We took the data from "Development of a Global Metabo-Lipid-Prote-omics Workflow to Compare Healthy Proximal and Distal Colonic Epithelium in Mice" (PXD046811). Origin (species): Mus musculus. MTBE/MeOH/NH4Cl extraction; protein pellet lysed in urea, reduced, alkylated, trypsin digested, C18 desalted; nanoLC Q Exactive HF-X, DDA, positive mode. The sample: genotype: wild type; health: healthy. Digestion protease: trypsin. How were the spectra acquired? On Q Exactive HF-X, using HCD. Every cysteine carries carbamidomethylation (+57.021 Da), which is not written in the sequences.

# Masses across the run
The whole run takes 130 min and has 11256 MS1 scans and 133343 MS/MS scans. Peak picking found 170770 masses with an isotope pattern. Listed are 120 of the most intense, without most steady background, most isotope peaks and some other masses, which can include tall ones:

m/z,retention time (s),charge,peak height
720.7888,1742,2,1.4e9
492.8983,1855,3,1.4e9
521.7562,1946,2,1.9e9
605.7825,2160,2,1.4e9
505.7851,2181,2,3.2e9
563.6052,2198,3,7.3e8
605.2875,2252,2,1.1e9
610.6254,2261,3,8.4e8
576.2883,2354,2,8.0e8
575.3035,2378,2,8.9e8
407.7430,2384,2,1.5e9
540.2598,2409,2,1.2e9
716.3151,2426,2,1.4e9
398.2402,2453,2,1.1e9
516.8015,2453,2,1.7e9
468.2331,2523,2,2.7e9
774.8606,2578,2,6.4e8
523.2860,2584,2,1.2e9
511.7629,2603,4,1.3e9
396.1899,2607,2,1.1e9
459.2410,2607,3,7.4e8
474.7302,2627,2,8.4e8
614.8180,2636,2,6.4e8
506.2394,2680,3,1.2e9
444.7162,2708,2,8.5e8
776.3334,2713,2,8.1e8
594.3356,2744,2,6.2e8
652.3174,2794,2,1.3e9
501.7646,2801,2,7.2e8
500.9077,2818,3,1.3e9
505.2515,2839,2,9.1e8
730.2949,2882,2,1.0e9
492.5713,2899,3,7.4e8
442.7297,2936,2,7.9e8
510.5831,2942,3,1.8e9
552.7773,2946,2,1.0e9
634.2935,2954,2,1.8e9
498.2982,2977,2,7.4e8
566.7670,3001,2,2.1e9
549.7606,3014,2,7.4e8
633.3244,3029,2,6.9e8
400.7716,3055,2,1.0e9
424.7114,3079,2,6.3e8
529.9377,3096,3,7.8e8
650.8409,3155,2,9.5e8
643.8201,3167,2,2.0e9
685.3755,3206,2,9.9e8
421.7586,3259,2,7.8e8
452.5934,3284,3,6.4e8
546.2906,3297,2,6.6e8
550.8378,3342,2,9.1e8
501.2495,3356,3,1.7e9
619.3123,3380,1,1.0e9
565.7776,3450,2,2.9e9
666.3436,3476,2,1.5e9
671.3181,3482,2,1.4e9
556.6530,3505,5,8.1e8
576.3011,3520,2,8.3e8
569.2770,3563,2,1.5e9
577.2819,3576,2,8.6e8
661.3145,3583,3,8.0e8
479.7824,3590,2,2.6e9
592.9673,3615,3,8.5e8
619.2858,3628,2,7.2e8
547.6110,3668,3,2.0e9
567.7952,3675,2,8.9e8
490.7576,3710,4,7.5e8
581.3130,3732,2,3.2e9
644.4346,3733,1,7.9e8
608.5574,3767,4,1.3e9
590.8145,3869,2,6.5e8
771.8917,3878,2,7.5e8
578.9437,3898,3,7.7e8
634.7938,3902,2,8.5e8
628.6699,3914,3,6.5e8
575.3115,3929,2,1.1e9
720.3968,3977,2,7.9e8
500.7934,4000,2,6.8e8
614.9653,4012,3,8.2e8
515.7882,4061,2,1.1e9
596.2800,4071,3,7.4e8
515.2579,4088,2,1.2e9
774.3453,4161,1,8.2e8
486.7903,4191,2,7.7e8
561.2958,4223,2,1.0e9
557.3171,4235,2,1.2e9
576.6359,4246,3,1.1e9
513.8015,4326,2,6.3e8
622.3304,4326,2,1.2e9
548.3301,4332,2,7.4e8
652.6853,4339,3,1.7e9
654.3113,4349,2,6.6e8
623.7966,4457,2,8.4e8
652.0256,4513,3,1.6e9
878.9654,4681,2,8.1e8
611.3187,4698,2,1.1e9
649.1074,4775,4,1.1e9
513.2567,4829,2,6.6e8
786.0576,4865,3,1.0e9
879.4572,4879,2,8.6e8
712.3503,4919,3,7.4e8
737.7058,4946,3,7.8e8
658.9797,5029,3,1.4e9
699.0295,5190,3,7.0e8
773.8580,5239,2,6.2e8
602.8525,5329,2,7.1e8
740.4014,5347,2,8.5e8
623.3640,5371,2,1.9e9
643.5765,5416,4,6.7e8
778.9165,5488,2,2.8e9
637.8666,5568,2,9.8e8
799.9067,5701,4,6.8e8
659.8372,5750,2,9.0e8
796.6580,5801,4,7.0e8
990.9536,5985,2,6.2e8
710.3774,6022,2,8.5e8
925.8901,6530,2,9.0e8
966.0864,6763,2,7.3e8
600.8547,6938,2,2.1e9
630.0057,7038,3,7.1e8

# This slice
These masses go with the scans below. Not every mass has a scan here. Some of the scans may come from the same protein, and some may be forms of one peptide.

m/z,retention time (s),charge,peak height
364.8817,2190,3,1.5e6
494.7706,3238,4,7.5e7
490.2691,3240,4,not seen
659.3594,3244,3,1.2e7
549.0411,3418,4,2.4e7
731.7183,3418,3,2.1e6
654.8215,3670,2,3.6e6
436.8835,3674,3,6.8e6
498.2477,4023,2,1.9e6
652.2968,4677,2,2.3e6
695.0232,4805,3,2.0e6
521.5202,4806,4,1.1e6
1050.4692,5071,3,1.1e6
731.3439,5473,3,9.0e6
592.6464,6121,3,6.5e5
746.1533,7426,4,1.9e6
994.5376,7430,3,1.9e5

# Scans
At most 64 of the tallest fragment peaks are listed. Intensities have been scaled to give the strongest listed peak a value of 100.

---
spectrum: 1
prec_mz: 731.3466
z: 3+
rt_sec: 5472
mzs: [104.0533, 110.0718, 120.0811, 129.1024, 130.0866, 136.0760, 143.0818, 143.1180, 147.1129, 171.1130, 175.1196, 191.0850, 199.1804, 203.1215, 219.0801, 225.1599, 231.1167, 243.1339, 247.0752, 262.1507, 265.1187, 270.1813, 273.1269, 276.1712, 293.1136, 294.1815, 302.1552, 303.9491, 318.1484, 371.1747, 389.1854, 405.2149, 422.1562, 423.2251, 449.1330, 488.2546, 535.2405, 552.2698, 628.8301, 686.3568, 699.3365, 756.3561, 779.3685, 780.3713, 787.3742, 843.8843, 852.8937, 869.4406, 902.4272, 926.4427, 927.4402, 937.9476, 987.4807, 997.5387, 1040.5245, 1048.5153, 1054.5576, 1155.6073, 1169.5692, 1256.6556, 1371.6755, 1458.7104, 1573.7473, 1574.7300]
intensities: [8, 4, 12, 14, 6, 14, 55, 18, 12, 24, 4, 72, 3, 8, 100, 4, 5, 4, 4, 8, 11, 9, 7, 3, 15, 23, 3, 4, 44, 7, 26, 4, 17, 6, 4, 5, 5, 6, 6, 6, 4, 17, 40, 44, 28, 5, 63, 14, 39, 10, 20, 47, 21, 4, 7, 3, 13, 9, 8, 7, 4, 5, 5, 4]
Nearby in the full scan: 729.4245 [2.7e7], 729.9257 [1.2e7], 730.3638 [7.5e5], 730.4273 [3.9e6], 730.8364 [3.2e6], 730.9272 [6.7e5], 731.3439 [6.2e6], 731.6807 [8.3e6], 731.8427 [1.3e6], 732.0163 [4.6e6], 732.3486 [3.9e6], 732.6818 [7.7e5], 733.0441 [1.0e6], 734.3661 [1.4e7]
Peak identities: 147.11 y1; 294.18 y2; 423.23 y3; 552.27 y4; 699.34 y5; 756.36 y6; 869.44 y7; 997.54 y8; 1054.56 y9; 1155.61 y10; 1256.66 y11; 628.83 y11++; 1371.68 y12; 1458.71 y13; 1573.75 y14; 787.37 y14++; 852.89 y15++; 902.43 y16++; 937.95 y17++; 987.48 y18++; 219.08 b2; 318.15 b3; 389.19 b4; 488.25 b5; 129.10 y1-H2O; 130.09 y1-NH3; 276.17 y2-H2O; 405.21 y3-H2O; 535.24 y4-NH3; 843.88 y15-H2O++; 371.17 b4-H2O; 191.09 a2; 143.12 VA-CO internal; 171.11 VA internal; 203.12 MV-CO internal; 231.12 MV internal; 247.08 MD internal; 270.18 VAV internal; 302.16 MVA internal; 449.13 MDSD internal; 104.05 immonium M; 120.08 immonium F
What it could be:
- SMVAVMDSDTTGKLGFEEFK, secure

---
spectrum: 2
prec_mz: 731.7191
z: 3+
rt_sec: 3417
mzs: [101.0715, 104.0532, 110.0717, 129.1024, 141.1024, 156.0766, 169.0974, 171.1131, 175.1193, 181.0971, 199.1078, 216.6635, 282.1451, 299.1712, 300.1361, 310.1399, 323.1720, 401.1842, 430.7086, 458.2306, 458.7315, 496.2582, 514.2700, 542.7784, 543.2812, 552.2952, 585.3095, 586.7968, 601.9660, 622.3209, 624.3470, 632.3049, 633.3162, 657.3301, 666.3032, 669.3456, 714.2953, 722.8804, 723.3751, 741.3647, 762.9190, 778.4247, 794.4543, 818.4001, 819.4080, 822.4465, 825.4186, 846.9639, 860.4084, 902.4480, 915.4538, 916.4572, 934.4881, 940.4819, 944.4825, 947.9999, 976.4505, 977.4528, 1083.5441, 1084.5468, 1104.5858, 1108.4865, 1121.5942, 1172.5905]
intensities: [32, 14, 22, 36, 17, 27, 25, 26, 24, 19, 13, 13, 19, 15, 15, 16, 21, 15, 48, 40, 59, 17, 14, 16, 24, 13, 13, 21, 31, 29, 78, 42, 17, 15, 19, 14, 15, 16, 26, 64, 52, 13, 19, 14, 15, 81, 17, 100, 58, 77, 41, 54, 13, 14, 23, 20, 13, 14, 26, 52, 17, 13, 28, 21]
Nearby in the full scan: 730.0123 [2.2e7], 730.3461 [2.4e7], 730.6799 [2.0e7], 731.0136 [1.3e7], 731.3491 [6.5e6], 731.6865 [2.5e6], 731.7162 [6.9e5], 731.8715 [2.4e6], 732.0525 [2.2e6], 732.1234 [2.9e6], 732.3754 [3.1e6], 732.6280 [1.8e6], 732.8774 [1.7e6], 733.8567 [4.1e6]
Peak identities: 175.12 y1; 822.45 y6; 762.92 y12++; 846.96 y14++; 948.00 y16++; 171.11 b2; 299.17 b3; 585.31 y9-NH3++; 282.15 b3-NH3; 101.07 immonium Q; 110.07 immonium H
What it could be:
- LGQSDPAPLQHQVDIYQKR, probable
Further peaks fit a co-eluting peptide: RPTTPAPTPTTPPQPPDPSKPPPGPMQH, 4+, precursor 731.88. Ions: 156.08 y1; 624.35 b6; 666.30 y6; 860.41 y8; 1121.59 b11; 1172.59 y11

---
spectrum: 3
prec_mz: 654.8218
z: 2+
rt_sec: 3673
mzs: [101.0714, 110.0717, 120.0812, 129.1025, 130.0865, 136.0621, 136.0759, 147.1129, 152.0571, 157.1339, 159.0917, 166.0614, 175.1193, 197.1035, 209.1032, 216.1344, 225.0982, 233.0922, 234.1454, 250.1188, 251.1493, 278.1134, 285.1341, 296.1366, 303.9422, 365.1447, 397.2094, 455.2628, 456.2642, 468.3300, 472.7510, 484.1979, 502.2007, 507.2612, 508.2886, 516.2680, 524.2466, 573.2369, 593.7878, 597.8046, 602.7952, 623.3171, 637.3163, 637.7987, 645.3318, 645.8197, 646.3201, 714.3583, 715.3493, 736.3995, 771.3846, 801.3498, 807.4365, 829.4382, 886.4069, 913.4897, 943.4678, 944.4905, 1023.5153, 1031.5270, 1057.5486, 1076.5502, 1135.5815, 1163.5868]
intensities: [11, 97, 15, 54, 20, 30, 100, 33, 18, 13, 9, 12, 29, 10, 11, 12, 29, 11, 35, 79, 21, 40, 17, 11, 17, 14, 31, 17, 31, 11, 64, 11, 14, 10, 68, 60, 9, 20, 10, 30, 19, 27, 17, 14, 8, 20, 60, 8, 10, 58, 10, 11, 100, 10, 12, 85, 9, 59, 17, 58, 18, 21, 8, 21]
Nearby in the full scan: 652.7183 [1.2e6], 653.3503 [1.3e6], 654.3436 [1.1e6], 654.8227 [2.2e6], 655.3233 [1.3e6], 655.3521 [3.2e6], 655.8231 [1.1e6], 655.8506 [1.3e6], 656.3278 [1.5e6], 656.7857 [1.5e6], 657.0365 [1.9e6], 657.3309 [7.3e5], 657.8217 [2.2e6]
Peak identities: 175.12 y1; 508.29 y4; 623.32 y5; 736.40 y6; 807.44 y7; 944.49 y8; 472.75 y8++; 1031.53 y9; 516.27 y9++; 597.80 y10++; 278.11 b2; 365.14 b3; 502.20 b4; 573.24 b5; 801.35 b7; 507.26 y9-H2O++; 484.20 b4-H2O; 250.12 a2; 645.82 precursor-H2O++; 197.10 SH-CO internal; 209.10 HA internal; 225.10 SH internal; 296.14 SHA internal; 110.07 immonium H; 136.08 immonium Y
What it could be:
- NYSHALDGLYR, secure
Further peaks fit a co-eluting peptide: RVVLWGSDYSK, 2+, precursor 655.35. Ions: 147.11 y1; 234.15 y2; 397.21 y3; 468.33 b4; 913.49 b8; 1076.55 b9; 1163.59 b10

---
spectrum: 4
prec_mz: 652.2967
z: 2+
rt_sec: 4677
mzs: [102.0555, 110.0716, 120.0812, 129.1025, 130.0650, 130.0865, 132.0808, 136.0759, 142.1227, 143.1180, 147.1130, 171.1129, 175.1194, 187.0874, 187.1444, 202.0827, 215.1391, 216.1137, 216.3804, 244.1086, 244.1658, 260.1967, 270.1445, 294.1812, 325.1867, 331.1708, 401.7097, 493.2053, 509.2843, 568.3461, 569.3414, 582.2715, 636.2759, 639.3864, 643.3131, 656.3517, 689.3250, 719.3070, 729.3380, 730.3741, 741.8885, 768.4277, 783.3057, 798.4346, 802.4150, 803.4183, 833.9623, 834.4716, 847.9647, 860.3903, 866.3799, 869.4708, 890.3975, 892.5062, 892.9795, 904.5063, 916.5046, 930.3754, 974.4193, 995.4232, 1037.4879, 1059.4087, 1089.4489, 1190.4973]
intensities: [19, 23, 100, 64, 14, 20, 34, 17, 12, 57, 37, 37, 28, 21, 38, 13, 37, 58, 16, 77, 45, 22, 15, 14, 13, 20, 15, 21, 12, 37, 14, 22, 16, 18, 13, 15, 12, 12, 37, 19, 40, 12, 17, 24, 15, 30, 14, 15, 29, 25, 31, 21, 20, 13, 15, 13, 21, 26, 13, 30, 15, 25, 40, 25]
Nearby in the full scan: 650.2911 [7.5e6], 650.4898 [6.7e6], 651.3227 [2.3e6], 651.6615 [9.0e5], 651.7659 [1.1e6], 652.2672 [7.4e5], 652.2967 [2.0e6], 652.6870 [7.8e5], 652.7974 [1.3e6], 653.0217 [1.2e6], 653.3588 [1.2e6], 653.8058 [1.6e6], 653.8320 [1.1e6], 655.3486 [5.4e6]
Peak identities: 147.11 y1; 294.18 y2; 582.27 y5; 729.34 y6; 974.42 y8; 1089.45 y9; 1190.50 y10; 215.14 b2; 129.10 y1-H2O; 130.09 y1-NH3; 187.14 a2; 120.08 immonium F
What it could be:
- ITDNMFCAGFK, secure
Further peaks fit a co-eluting peptide: RPPSAFFLFCSENRPK, 3+, precursor 651.67. Ions: 244.17 y2; 509.28 b5; 656.35 b6; 803.42 b7; 916.50 b8; 1037.49 y8

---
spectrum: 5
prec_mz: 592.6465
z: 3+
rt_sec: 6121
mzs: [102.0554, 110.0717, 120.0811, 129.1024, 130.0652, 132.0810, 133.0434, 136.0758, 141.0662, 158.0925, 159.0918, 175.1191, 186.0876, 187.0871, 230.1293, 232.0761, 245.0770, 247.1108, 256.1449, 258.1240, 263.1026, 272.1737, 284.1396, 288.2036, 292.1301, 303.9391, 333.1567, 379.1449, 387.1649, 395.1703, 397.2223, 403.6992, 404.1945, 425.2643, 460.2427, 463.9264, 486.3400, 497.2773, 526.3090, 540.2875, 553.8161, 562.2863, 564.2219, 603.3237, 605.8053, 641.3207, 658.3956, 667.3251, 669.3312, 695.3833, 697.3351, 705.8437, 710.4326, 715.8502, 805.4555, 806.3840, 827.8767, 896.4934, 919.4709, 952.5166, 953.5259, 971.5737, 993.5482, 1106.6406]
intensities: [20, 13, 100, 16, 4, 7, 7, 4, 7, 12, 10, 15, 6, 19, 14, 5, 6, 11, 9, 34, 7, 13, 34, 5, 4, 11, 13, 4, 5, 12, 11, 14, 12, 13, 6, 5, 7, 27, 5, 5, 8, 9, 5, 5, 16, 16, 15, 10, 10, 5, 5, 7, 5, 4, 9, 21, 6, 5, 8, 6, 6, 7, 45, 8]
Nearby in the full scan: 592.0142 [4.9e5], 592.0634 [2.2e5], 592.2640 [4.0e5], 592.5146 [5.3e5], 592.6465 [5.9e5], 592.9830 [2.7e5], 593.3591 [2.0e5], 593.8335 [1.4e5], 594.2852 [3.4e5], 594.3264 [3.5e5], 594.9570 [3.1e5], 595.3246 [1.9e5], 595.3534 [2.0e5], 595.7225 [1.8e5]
Peak identities: 175.12 y1; 288.20 y2; 526.31 y4; 710.43 y6; 896.49 y8; 993.55 y9; 497.28 y9++; 1106.64 y10; 553.82 y10++; 695.38 y12++; 463.93 y12+++; 258.12 b2; 387.16 b3; 158.09 y1-NH3; 230.13 a2; 397.22 PWL internal; 102.06 immonium E; 110.07 immonium H; 159.09 immonium W
What it could be:
- AWEPWLPADALHTLR, secure
Further peaks fit a co-eluting peptide: NAFACFDEEASGFIHEDHLR, 4+, precursor 592.01. Ions: 186.09 b2; 333.16 b3; 404.19 b4; 425.26 y3; 540.29 y4; 564.22 b5; 669.33 y5; 919.47 y7

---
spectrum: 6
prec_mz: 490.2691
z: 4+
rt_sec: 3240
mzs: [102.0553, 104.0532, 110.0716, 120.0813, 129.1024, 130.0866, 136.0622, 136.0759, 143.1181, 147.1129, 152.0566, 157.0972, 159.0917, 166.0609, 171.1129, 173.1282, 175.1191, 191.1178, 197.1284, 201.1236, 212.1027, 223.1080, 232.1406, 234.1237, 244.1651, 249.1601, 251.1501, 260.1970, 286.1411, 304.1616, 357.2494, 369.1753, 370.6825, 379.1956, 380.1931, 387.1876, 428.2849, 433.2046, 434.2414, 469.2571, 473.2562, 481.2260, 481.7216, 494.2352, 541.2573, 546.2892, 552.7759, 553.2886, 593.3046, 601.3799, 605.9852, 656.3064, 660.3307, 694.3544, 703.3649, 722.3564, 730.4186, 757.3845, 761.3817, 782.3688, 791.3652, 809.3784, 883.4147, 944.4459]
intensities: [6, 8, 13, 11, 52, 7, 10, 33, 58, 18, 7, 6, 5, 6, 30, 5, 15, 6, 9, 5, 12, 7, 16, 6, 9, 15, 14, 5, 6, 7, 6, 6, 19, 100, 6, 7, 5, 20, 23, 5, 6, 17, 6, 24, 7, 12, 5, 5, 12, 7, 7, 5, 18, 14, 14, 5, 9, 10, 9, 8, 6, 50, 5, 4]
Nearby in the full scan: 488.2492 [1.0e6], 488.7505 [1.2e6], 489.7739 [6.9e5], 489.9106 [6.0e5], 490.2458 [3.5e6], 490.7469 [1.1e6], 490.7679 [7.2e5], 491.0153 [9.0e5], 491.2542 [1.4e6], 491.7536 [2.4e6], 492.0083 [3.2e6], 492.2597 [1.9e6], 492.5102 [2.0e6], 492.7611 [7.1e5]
Peak identities: 147.11 y1; 244.17 y2; 357.25 y3; 469.26 y12+++; 171.11 b2; 129.10 y1-H2O; 130.09 y1-NH3; 143.12 a2; 102.06 immonium E; 110.07 immonium H; 159.09 immonium W
What it could be:
- GIT[-18.0106]GIEDKEAWHGKPLPK, outside chance
- GITGIED[-18.0106]KEAWHGKPLPK, outside chance
- GITGIE[-18.0106]DKEAWHGKPLPK, outside chance
- GITGIEDKE[-18.0106]AWHGKPLPK, outside chance

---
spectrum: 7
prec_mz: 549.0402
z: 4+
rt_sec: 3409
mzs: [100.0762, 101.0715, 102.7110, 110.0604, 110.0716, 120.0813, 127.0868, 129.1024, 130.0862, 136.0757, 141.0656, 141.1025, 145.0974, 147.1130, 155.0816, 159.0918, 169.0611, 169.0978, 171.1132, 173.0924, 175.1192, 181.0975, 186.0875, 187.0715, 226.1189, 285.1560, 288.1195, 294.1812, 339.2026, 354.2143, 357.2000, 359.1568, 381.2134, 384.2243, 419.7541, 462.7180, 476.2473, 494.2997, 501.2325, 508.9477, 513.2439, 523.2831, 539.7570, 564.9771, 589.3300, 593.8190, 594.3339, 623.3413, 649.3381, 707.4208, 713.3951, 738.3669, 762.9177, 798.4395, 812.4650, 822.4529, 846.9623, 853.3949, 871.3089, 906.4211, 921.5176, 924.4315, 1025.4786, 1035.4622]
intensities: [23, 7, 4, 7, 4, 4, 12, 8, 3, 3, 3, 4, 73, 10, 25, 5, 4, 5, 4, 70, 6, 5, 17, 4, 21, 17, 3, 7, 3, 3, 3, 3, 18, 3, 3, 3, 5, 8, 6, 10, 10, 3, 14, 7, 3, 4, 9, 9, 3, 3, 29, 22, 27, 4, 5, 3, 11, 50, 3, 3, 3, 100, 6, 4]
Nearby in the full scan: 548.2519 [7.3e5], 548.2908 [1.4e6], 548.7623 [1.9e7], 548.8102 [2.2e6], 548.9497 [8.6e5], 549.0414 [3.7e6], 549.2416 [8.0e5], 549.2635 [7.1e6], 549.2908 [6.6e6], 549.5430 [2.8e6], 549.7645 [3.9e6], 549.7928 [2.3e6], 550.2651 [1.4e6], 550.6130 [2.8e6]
Same neutral mass as scan 2, at another charge and at about the same time. The peaks in common include that scan's b2, y1, y6, y12++ and y14++.
Peak identities: 175.12 y1; 594.33 y4; 707.42 y5; 354.21 y5++; 822.45 y6; 921.52 y7; 593.82 y9++; 762.92 y12++; 508.95 y12+++; 798.44 y13++; 846.96 y14++; 564.98 y14+++; 171.11 b2; 501.23 b5; 649.34 y10-NH3++; 101.07 immonium Q; 110.07 immonium H; 136.08 immonium Y
What it could be:
- LGQSDPAPLQHQVDIYQKR, probable
Further peaks fit a co-eluting peptide: ATADDELSFK, 2+, precursor 548.76. Ions: 147.11 y1; 173.09 b2; 294.18 y2; 359.16 b4; 381.21 y3; 494.30 y4; 623.34 y5; 738.37 y6; 853.39 y7; 924.43 y8; 1025.48 y9

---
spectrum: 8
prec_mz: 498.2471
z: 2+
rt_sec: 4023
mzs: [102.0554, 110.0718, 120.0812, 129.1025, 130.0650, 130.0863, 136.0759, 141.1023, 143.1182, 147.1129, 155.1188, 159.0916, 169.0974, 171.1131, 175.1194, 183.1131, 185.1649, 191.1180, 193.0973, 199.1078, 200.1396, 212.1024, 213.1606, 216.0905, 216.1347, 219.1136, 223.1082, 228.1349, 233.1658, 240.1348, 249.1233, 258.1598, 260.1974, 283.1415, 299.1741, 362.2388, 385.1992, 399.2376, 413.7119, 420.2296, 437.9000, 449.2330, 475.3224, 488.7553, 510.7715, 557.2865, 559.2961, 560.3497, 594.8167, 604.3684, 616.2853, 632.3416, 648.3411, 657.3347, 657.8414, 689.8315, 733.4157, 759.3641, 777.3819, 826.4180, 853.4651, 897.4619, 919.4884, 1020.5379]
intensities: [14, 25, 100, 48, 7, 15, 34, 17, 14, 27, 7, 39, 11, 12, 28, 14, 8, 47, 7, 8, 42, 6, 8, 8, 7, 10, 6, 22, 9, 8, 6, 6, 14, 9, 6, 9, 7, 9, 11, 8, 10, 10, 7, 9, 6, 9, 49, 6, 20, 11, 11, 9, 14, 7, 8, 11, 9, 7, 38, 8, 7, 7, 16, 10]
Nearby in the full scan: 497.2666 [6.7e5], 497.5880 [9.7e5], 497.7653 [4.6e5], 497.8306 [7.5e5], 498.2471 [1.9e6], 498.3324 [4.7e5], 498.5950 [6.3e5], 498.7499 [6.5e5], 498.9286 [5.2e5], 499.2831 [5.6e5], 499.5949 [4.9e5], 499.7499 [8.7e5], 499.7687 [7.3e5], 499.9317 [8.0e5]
Peak identities: 147.11 y1; 260.20 y2; 648.34 y5; 777.38 y6; 219.11 b2; 129.10 y1-H2O; 130.09 y1-NH3; 191.12 a2; 102.06 immonium E; 120.08 immonium F
What it could be:
- AFEDCILK, secure

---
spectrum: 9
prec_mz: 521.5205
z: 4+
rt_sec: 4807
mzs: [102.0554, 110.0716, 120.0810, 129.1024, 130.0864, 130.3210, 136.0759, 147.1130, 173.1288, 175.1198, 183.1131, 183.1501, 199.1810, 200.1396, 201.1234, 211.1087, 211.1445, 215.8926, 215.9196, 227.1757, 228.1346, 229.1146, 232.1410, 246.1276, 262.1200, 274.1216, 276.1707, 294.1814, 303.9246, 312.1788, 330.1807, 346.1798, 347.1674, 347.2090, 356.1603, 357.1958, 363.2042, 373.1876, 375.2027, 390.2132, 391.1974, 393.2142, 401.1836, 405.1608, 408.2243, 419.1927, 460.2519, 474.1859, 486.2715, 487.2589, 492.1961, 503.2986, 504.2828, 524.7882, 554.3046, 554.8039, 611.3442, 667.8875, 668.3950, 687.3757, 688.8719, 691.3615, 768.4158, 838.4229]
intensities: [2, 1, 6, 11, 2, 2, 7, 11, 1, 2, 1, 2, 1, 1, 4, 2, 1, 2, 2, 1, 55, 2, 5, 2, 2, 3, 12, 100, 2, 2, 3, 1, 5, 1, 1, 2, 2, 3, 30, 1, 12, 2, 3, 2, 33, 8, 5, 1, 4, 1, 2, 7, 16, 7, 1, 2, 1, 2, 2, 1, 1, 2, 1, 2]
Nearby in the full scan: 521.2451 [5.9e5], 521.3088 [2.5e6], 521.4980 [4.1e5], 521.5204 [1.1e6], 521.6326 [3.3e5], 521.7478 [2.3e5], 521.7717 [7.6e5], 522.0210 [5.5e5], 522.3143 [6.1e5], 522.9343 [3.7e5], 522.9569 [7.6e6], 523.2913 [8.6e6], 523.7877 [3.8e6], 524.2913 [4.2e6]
Peak identities: 175.12 y1; 232.14 y2; 347.17 y3; 460.25 y4; 201.12 b2; 183.11 b2-H2O; 173.13 a2; 102.06 immonium E; 136.08 immonium Y
What it could be:
- SLKDTTEKELLDSYIDGR, probable

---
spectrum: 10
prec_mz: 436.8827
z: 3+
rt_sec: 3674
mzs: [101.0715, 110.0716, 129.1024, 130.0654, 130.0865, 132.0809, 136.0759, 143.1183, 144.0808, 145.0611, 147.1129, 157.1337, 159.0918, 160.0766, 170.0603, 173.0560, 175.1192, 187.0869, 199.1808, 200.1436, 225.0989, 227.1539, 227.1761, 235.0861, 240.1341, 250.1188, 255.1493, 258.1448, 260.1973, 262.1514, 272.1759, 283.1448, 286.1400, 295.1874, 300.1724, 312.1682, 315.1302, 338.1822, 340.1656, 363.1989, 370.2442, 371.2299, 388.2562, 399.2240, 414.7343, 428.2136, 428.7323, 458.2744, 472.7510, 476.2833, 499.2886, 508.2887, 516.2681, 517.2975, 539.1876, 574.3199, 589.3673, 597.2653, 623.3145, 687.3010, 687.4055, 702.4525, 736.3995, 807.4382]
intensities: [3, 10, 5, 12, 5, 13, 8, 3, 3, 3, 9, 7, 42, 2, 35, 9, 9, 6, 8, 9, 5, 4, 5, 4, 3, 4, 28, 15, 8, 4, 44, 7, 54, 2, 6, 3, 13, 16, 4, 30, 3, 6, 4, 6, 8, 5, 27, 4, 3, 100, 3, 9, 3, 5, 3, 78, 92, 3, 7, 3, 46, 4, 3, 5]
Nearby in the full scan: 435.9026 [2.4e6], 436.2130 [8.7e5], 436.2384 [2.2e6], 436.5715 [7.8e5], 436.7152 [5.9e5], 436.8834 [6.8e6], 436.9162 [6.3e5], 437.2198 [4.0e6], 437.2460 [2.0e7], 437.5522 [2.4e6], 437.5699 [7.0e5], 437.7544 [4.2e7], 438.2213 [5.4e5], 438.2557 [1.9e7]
Same neutral mass as scan 3, in a different charge state and at about the same time. The peaks in common include scan 3's y1, y4, y5, y6, y7, y8++ and y9++.
Peak identities: 175.12 y1; 338.18 y2; 508.29 y4; 623.31 y5; 736.40 y6; 807.44 y7; 472.75 y8++; 516.27 y9++; 250.12 a2; 110.07 immonium H; 136.08 immonium Y
What it could be:
- NYSHALDGLYR, probable
Further peaks fit a co-eluting peptide: WLGEQLK, 2+, precursor 437.25. Ions: 147.11 y1; 260.20 y2; 300.17 b2; 388.26 y3; 517.30 y4; 574.32 y5; 687.41 y6

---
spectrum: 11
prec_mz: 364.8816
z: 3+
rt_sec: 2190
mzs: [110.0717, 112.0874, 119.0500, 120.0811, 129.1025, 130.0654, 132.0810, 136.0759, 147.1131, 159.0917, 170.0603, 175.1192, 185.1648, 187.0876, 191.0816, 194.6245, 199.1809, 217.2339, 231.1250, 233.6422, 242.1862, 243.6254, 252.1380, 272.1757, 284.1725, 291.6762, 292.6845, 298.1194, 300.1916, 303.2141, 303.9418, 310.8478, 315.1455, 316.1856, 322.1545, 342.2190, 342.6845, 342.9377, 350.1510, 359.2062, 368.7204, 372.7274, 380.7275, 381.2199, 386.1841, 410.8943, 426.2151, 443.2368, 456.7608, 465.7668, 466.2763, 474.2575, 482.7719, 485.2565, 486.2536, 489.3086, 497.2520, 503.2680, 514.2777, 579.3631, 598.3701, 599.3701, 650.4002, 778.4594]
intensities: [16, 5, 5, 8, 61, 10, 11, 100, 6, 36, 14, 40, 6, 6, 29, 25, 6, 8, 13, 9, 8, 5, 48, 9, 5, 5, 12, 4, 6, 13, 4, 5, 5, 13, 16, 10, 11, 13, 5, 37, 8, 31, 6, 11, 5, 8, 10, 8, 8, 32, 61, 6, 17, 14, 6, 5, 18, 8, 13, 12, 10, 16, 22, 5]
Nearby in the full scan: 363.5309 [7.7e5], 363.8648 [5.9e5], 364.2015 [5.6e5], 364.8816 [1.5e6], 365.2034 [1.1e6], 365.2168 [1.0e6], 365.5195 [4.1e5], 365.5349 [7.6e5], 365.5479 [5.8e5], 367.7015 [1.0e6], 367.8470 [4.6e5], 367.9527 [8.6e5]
Peak identities: 175.12 y1; 303.21 y2; 466.28 y3; 233.64 y3++; 579.36 y4; 650.40 y5; 778.46 y6; 482.77 y7++; 443.24 b3; 514.28 b4; 381.22 y6-NH3++; 474.26 y7-NH3++; 426.22 b3-NH3; 497.25 b4-NH3; 359.21 precursor-NH3+++; 315.15 WQ internal; 386.18 WQA internal; 112.09 immonium R-NH3; 136.08 immonium Y; 159.09 immonium W
What it could be:
- KWQAIYKR, secure

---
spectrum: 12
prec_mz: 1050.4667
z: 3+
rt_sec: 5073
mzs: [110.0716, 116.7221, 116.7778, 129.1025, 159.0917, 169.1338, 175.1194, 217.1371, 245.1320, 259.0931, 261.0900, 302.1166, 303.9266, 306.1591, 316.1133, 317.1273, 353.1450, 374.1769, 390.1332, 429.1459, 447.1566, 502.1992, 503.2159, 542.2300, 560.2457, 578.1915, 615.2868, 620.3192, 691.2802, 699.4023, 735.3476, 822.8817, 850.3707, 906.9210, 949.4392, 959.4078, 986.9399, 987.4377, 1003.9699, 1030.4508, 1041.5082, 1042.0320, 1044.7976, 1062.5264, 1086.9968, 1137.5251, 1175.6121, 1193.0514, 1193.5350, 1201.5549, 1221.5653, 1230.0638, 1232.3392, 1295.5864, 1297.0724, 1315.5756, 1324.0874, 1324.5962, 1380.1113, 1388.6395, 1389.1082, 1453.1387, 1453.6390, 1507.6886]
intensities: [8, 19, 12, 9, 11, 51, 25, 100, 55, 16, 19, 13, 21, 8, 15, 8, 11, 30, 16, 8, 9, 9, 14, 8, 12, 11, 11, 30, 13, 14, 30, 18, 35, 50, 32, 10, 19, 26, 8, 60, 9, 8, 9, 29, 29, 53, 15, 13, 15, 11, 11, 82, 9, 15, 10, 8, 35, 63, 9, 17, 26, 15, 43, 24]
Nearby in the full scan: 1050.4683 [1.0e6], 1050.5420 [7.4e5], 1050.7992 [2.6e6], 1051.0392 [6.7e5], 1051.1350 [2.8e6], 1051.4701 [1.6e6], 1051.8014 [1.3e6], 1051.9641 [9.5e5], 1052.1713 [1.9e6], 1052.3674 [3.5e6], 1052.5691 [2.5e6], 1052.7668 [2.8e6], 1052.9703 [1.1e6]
Peak identities: 175.12 y1; 306.16 y2; 620.32 y5; 735.35 y6; 850.37 y7; 949.44 y8; 1062.53 y9; 1175.61 y10; 1507.69 y13; 822.88 y14++; 906.92 y16++; 986.94 y17++; 1030.45 y18++; 1087.00 y19++; 1137.53 y20++; 1201.55 y21++; 1230.06 y22++; 1295.59 y23++; 1324.09 y24++; 1453.14 y26++; 245.13 b2; 374.18 b3; 503.22 b4; 560.25 b5; 691.28 b6; 1193.05 y21-NH3++; 1221.57 y22-NH3++; 1315.58 y24-NH3++; 1380.11 y25-NH3++; 542.23 b5-H2O; 959.41 b9-H2O; 217.14 a2; 1044.80 precursor-NH3+++; 259.09 EE internal; 261.09 ME internal; 316.11 EEG internal; 317.13 MGQ internal; 390.13 MEE internal; 447.16 MEEG internal; 110.07 immonium H; 987.44 y17++ isotope; 1324.60 y24++ isotope; 1453.64 y26++ isotope
What it could be:
- IMEEGMGQTISCPAHGCDILVDDNTVMR, secure

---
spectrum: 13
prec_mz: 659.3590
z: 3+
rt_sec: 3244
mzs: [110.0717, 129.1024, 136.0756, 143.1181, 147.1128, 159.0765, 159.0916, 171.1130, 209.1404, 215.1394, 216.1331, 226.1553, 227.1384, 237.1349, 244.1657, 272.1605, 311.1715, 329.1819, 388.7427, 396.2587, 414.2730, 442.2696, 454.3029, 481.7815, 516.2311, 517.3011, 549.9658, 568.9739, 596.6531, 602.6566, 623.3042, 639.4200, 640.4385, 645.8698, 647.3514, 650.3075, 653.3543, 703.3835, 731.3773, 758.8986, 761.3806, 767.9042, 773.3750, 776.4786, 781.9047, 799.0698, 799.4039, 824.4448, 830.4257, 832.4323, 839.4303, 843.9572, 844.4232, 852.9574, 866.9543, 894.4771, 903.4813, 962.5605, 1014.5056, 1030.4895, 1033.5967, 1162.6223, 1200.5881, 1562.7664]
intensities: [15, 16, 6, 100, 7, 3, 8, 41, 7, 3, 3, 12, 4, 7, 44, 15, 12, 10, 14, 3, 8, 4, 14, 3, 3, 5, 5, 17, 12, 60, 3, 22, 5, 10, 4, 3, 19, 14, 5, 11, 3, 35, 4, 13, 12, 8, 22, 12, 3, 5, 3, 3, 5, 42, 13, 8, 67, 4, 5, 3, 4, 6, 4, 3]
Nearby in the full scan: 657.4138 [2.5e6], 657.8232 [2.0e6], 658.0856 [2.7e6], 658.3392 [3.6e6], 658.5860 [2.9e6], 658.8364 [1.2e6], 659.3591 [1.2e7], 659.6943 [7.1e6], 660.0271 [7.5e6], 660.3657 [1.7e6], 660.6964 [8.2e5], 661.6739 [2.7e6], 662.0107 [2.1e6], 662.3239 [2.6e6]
Peak identities: 147.11 y1; 244.17 y2; 454.30 y4; 639.42 y6; 776.48 y7; 388.74 y7++; 962.56 y8; 481.78 y8++; 1033.60 y9; 517.30 y9++; 645.87 y11++; 703.38 y12++; 767.90 y13++; 824.44 y14++; 852.96 y15++; 568.97 y15+++; 903.48 y16++; 602.66 y16+++; 171.11 b2; 272.16 b3; 329.18 b4; 442.27 b5; 1014.51 b10; 1200.59 b11; 866.95 b16++; 129.10 y1-H2O; 226.16 y2-H2O; 227.14 y2-NH3; 758.90 y13-H2O++; 843.96 y15-H2O++; 894.48 y16-H2O++; 311.17 b4-H2O; 143.12 a2; 414.27 a5; 653.35 precursor-H2O+++; 159.08 TG internal; 215.14 IT internal; 396.26 GKPL internal; 110.07 immonium H; 159.09 immonium W
What it could be:
- GITGIEDKEAWHGKPLPK, secure

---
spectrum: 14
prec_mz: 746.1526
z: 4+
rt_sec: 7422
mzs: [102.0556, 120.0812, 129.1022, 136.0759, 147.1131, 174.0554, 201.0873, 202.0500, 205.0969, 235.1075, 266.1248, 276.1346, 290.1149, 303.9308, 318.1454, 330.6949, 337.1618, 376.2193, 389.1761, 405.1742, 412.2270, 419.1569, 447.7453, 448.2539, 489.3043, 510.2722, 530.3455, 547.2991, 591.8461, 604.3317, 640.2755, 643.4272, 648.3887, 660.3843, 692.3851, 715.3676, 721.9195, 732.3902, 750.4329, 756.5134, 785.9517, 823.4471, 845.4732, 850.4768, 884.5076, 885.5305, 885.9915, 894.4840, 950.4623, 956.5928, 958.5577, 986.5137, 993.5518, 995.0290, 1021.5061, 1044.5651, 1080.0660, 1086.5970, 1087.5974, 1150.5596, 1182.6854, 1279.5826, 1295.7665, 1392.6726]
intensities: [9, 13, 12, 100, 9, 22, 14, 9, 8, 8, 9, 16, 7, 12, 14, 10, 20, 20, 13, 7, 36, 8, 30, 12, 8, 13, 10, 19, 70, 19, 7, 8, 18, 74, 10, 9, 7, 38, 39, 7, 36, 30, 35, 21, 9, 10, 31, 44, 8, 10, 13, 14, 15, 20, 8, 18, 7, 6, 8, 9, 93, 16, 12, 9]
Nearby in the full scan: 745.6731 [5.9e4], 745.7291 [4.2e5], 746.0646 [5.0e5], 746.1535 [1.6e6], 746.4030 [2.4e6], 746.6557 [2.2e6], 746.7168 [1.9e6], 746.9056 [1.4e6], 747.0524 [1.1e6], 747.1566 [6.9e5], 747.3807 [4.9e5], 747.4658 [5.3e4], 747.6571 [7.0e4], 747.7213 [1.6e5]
Peak identities: 147.11 y1; 530.35 y4; 643.43 y5; 756.51 y6; 956.59 y8; 1182.69 y10; 591.85 y10++; 1295.77 y11; 648.39 y11++; 721.92 y12++; 750.43 y13++; 785.95 y14++; 850.48 y15++; 885.99 y16++; 995.03 y17++; 1044.57 y18++; 266.12 b3; 337.16 b4; 547.30 b6; 660.38 b7; 330.69 b7++; 823.45 b8; 412.23 b8++; 894.48 b9; 447.75 b9++; 993.55 b10; 129.10 y1-H2O; 986.51 y17-NH3++; 201.09 AE internal; 205.10 GF internal; 235.11 YA internal; 276.13 AGF internal; 290.11 W[+31.9898]A internal; 318.15 VW[+31.9898] internal; 405.17 EAGF internal; 419.16 W[+31.9898]AE internal; 102.06 immonium E; 120.08 immonium F; 136.08 immonium Y
What it could be:
- GHAAPILYAVW[+31.9898]AEAGFLPEAELLNLRK, probable

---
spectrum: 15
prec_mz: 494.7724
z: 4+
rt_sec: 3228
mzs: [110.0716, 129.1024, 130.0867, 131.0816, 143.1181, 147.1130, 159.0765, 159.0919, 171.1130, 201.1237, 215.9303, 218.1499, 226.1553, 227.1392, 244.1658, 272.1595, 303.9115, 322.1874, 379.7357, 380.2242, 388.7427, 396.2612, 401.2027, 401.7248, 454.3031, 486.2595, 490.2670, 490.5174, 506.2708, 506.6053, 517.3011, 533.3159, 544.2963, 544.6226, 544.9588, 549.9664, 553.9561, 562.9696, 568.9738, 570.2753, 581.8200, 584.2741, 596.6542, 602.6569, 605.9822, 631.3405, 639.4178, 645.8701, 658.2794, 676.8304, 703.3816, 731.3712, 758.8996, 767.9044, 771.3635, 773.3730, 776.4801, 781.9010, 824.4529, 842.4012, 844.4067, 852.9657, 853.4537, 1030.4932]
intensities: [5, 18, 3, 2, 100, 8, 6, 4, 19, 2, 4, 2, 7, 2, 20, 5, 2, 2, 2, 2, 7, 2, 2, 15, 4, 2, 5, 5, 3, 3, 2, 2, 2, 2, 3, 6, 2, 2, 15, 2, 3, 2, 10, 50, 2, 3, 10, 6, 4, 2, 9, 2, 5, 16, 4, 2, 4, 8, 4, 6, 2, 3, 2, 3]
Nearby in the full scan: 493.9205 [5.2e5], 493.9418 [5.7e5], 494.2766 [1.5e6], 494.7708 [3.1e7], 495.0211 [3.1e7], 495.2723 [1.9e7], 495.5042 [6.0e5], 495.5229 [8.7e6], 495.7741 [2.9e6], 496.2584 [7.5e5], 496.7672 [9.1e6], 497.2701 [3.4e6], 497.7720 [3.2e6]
The same neutral mass as scan 13, at another charge and at about the same time. Recurring here: scan 13's y9++, y11++, y12++, y13++, y14++, y15++, y15+++ and y16+++.
Peak identities: 147.11 y1; 244.17 y2; 454.30 y4; 639.42 y6; 776.48 y7; 388.74 y7++; 517.30 y9++; 581.82 y10++; 645.87 y11++; 703.38 y12++; 767.90 y13++; 824.45 y14++; 549.97 y14+++; 852.97 y15++; 568.97 y15+++; 602.66 y16+++; 171.11 b2; 272.16 b3; 129.10 y1-H2O; 130.09 y1-NH3; 226.16 y2-H2O; 227.14 y2-NH3; 758.90 y13-H2O++; 143.12 a2; 490.27 precursor-H2O++++; 490.52 precursor-NH3++++; 131.08 TG-CO internal; 159.08 TG internal; 396.26 GKPL internal; 401.20 TGIE internal; 486.26 IEDK internal; 110.07 immonium H; 159.09 immonium W
What it could be:
- GITGIEDKEAWHGKPLPK, secure

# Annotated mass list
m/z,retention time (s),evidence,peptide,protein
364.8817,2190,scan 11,KWQAIYKR,Capns1
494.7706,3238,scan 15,GITGIEDKEAWHGKPLPK,Tkt
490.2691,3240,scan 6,GIT[-18.0106]GIEDKEAWHGKPLPK (only a guess),"Tkt, if the peptide is right"
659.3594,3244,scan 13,GITGIEDKEAWHGKPLPK,Tkt
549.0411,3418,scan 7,LGQSDPAPLQHQVDIYQKR,Tkt
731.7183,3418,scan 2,LGQSDPAPLQHQVDIYQKR,Tkt
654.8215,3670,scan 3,NYSHALDGLYR,Slc25a10
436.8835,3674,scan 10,NYSHALDGLYR,Slc25a10
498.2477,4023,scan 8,AFEDCILK,Entpd3
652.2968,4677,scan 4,ITDNMFCAGFK,F2
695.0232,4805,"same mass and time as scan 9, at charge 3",SLKDTTEKELLDSYIDGR,F2
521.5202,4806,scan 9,SLKDTTEKELLDSYIDGR,F2
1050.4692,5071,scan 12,IMEEGMGQTISCPAHGCDILVDDNTVMR,Arih1
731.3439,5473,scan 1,SMVAVMDSDTTGKLGFEEFK,Capns1
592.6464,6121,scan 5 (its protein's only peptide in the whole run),AWEPWLPADALHTLR,Smpd1 (rests on one peptide)
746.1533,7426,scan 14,GHAAPILYAVW[+31.9898]AEAGFLPEAELLNLRK,Tkt
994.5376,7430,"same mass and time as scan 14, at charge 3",GHAAPILYAVW[+31.9898]AEAGFLPEAELLNLRK,Tkt

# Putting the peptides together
- Scans 1 and 11: 2 peptides of Calpain small subunit 1 (Capns1, O88456). These scans cover residues 146-165 and 173-180 of its 268 residues.
- Scans 2, 7, 13, 14 and 15: 3 peptides of Transketolase (Tkt, P40142). These scans cover residues 76-102, 187-205 and 247-264 of its 623 residues. Scan 6 may belong here too.
- Scans 4 and 9: 2 peptides of Prothrombin (F2, P19221). These scans cover residues 343-360 and 541-551 of its 618 residues.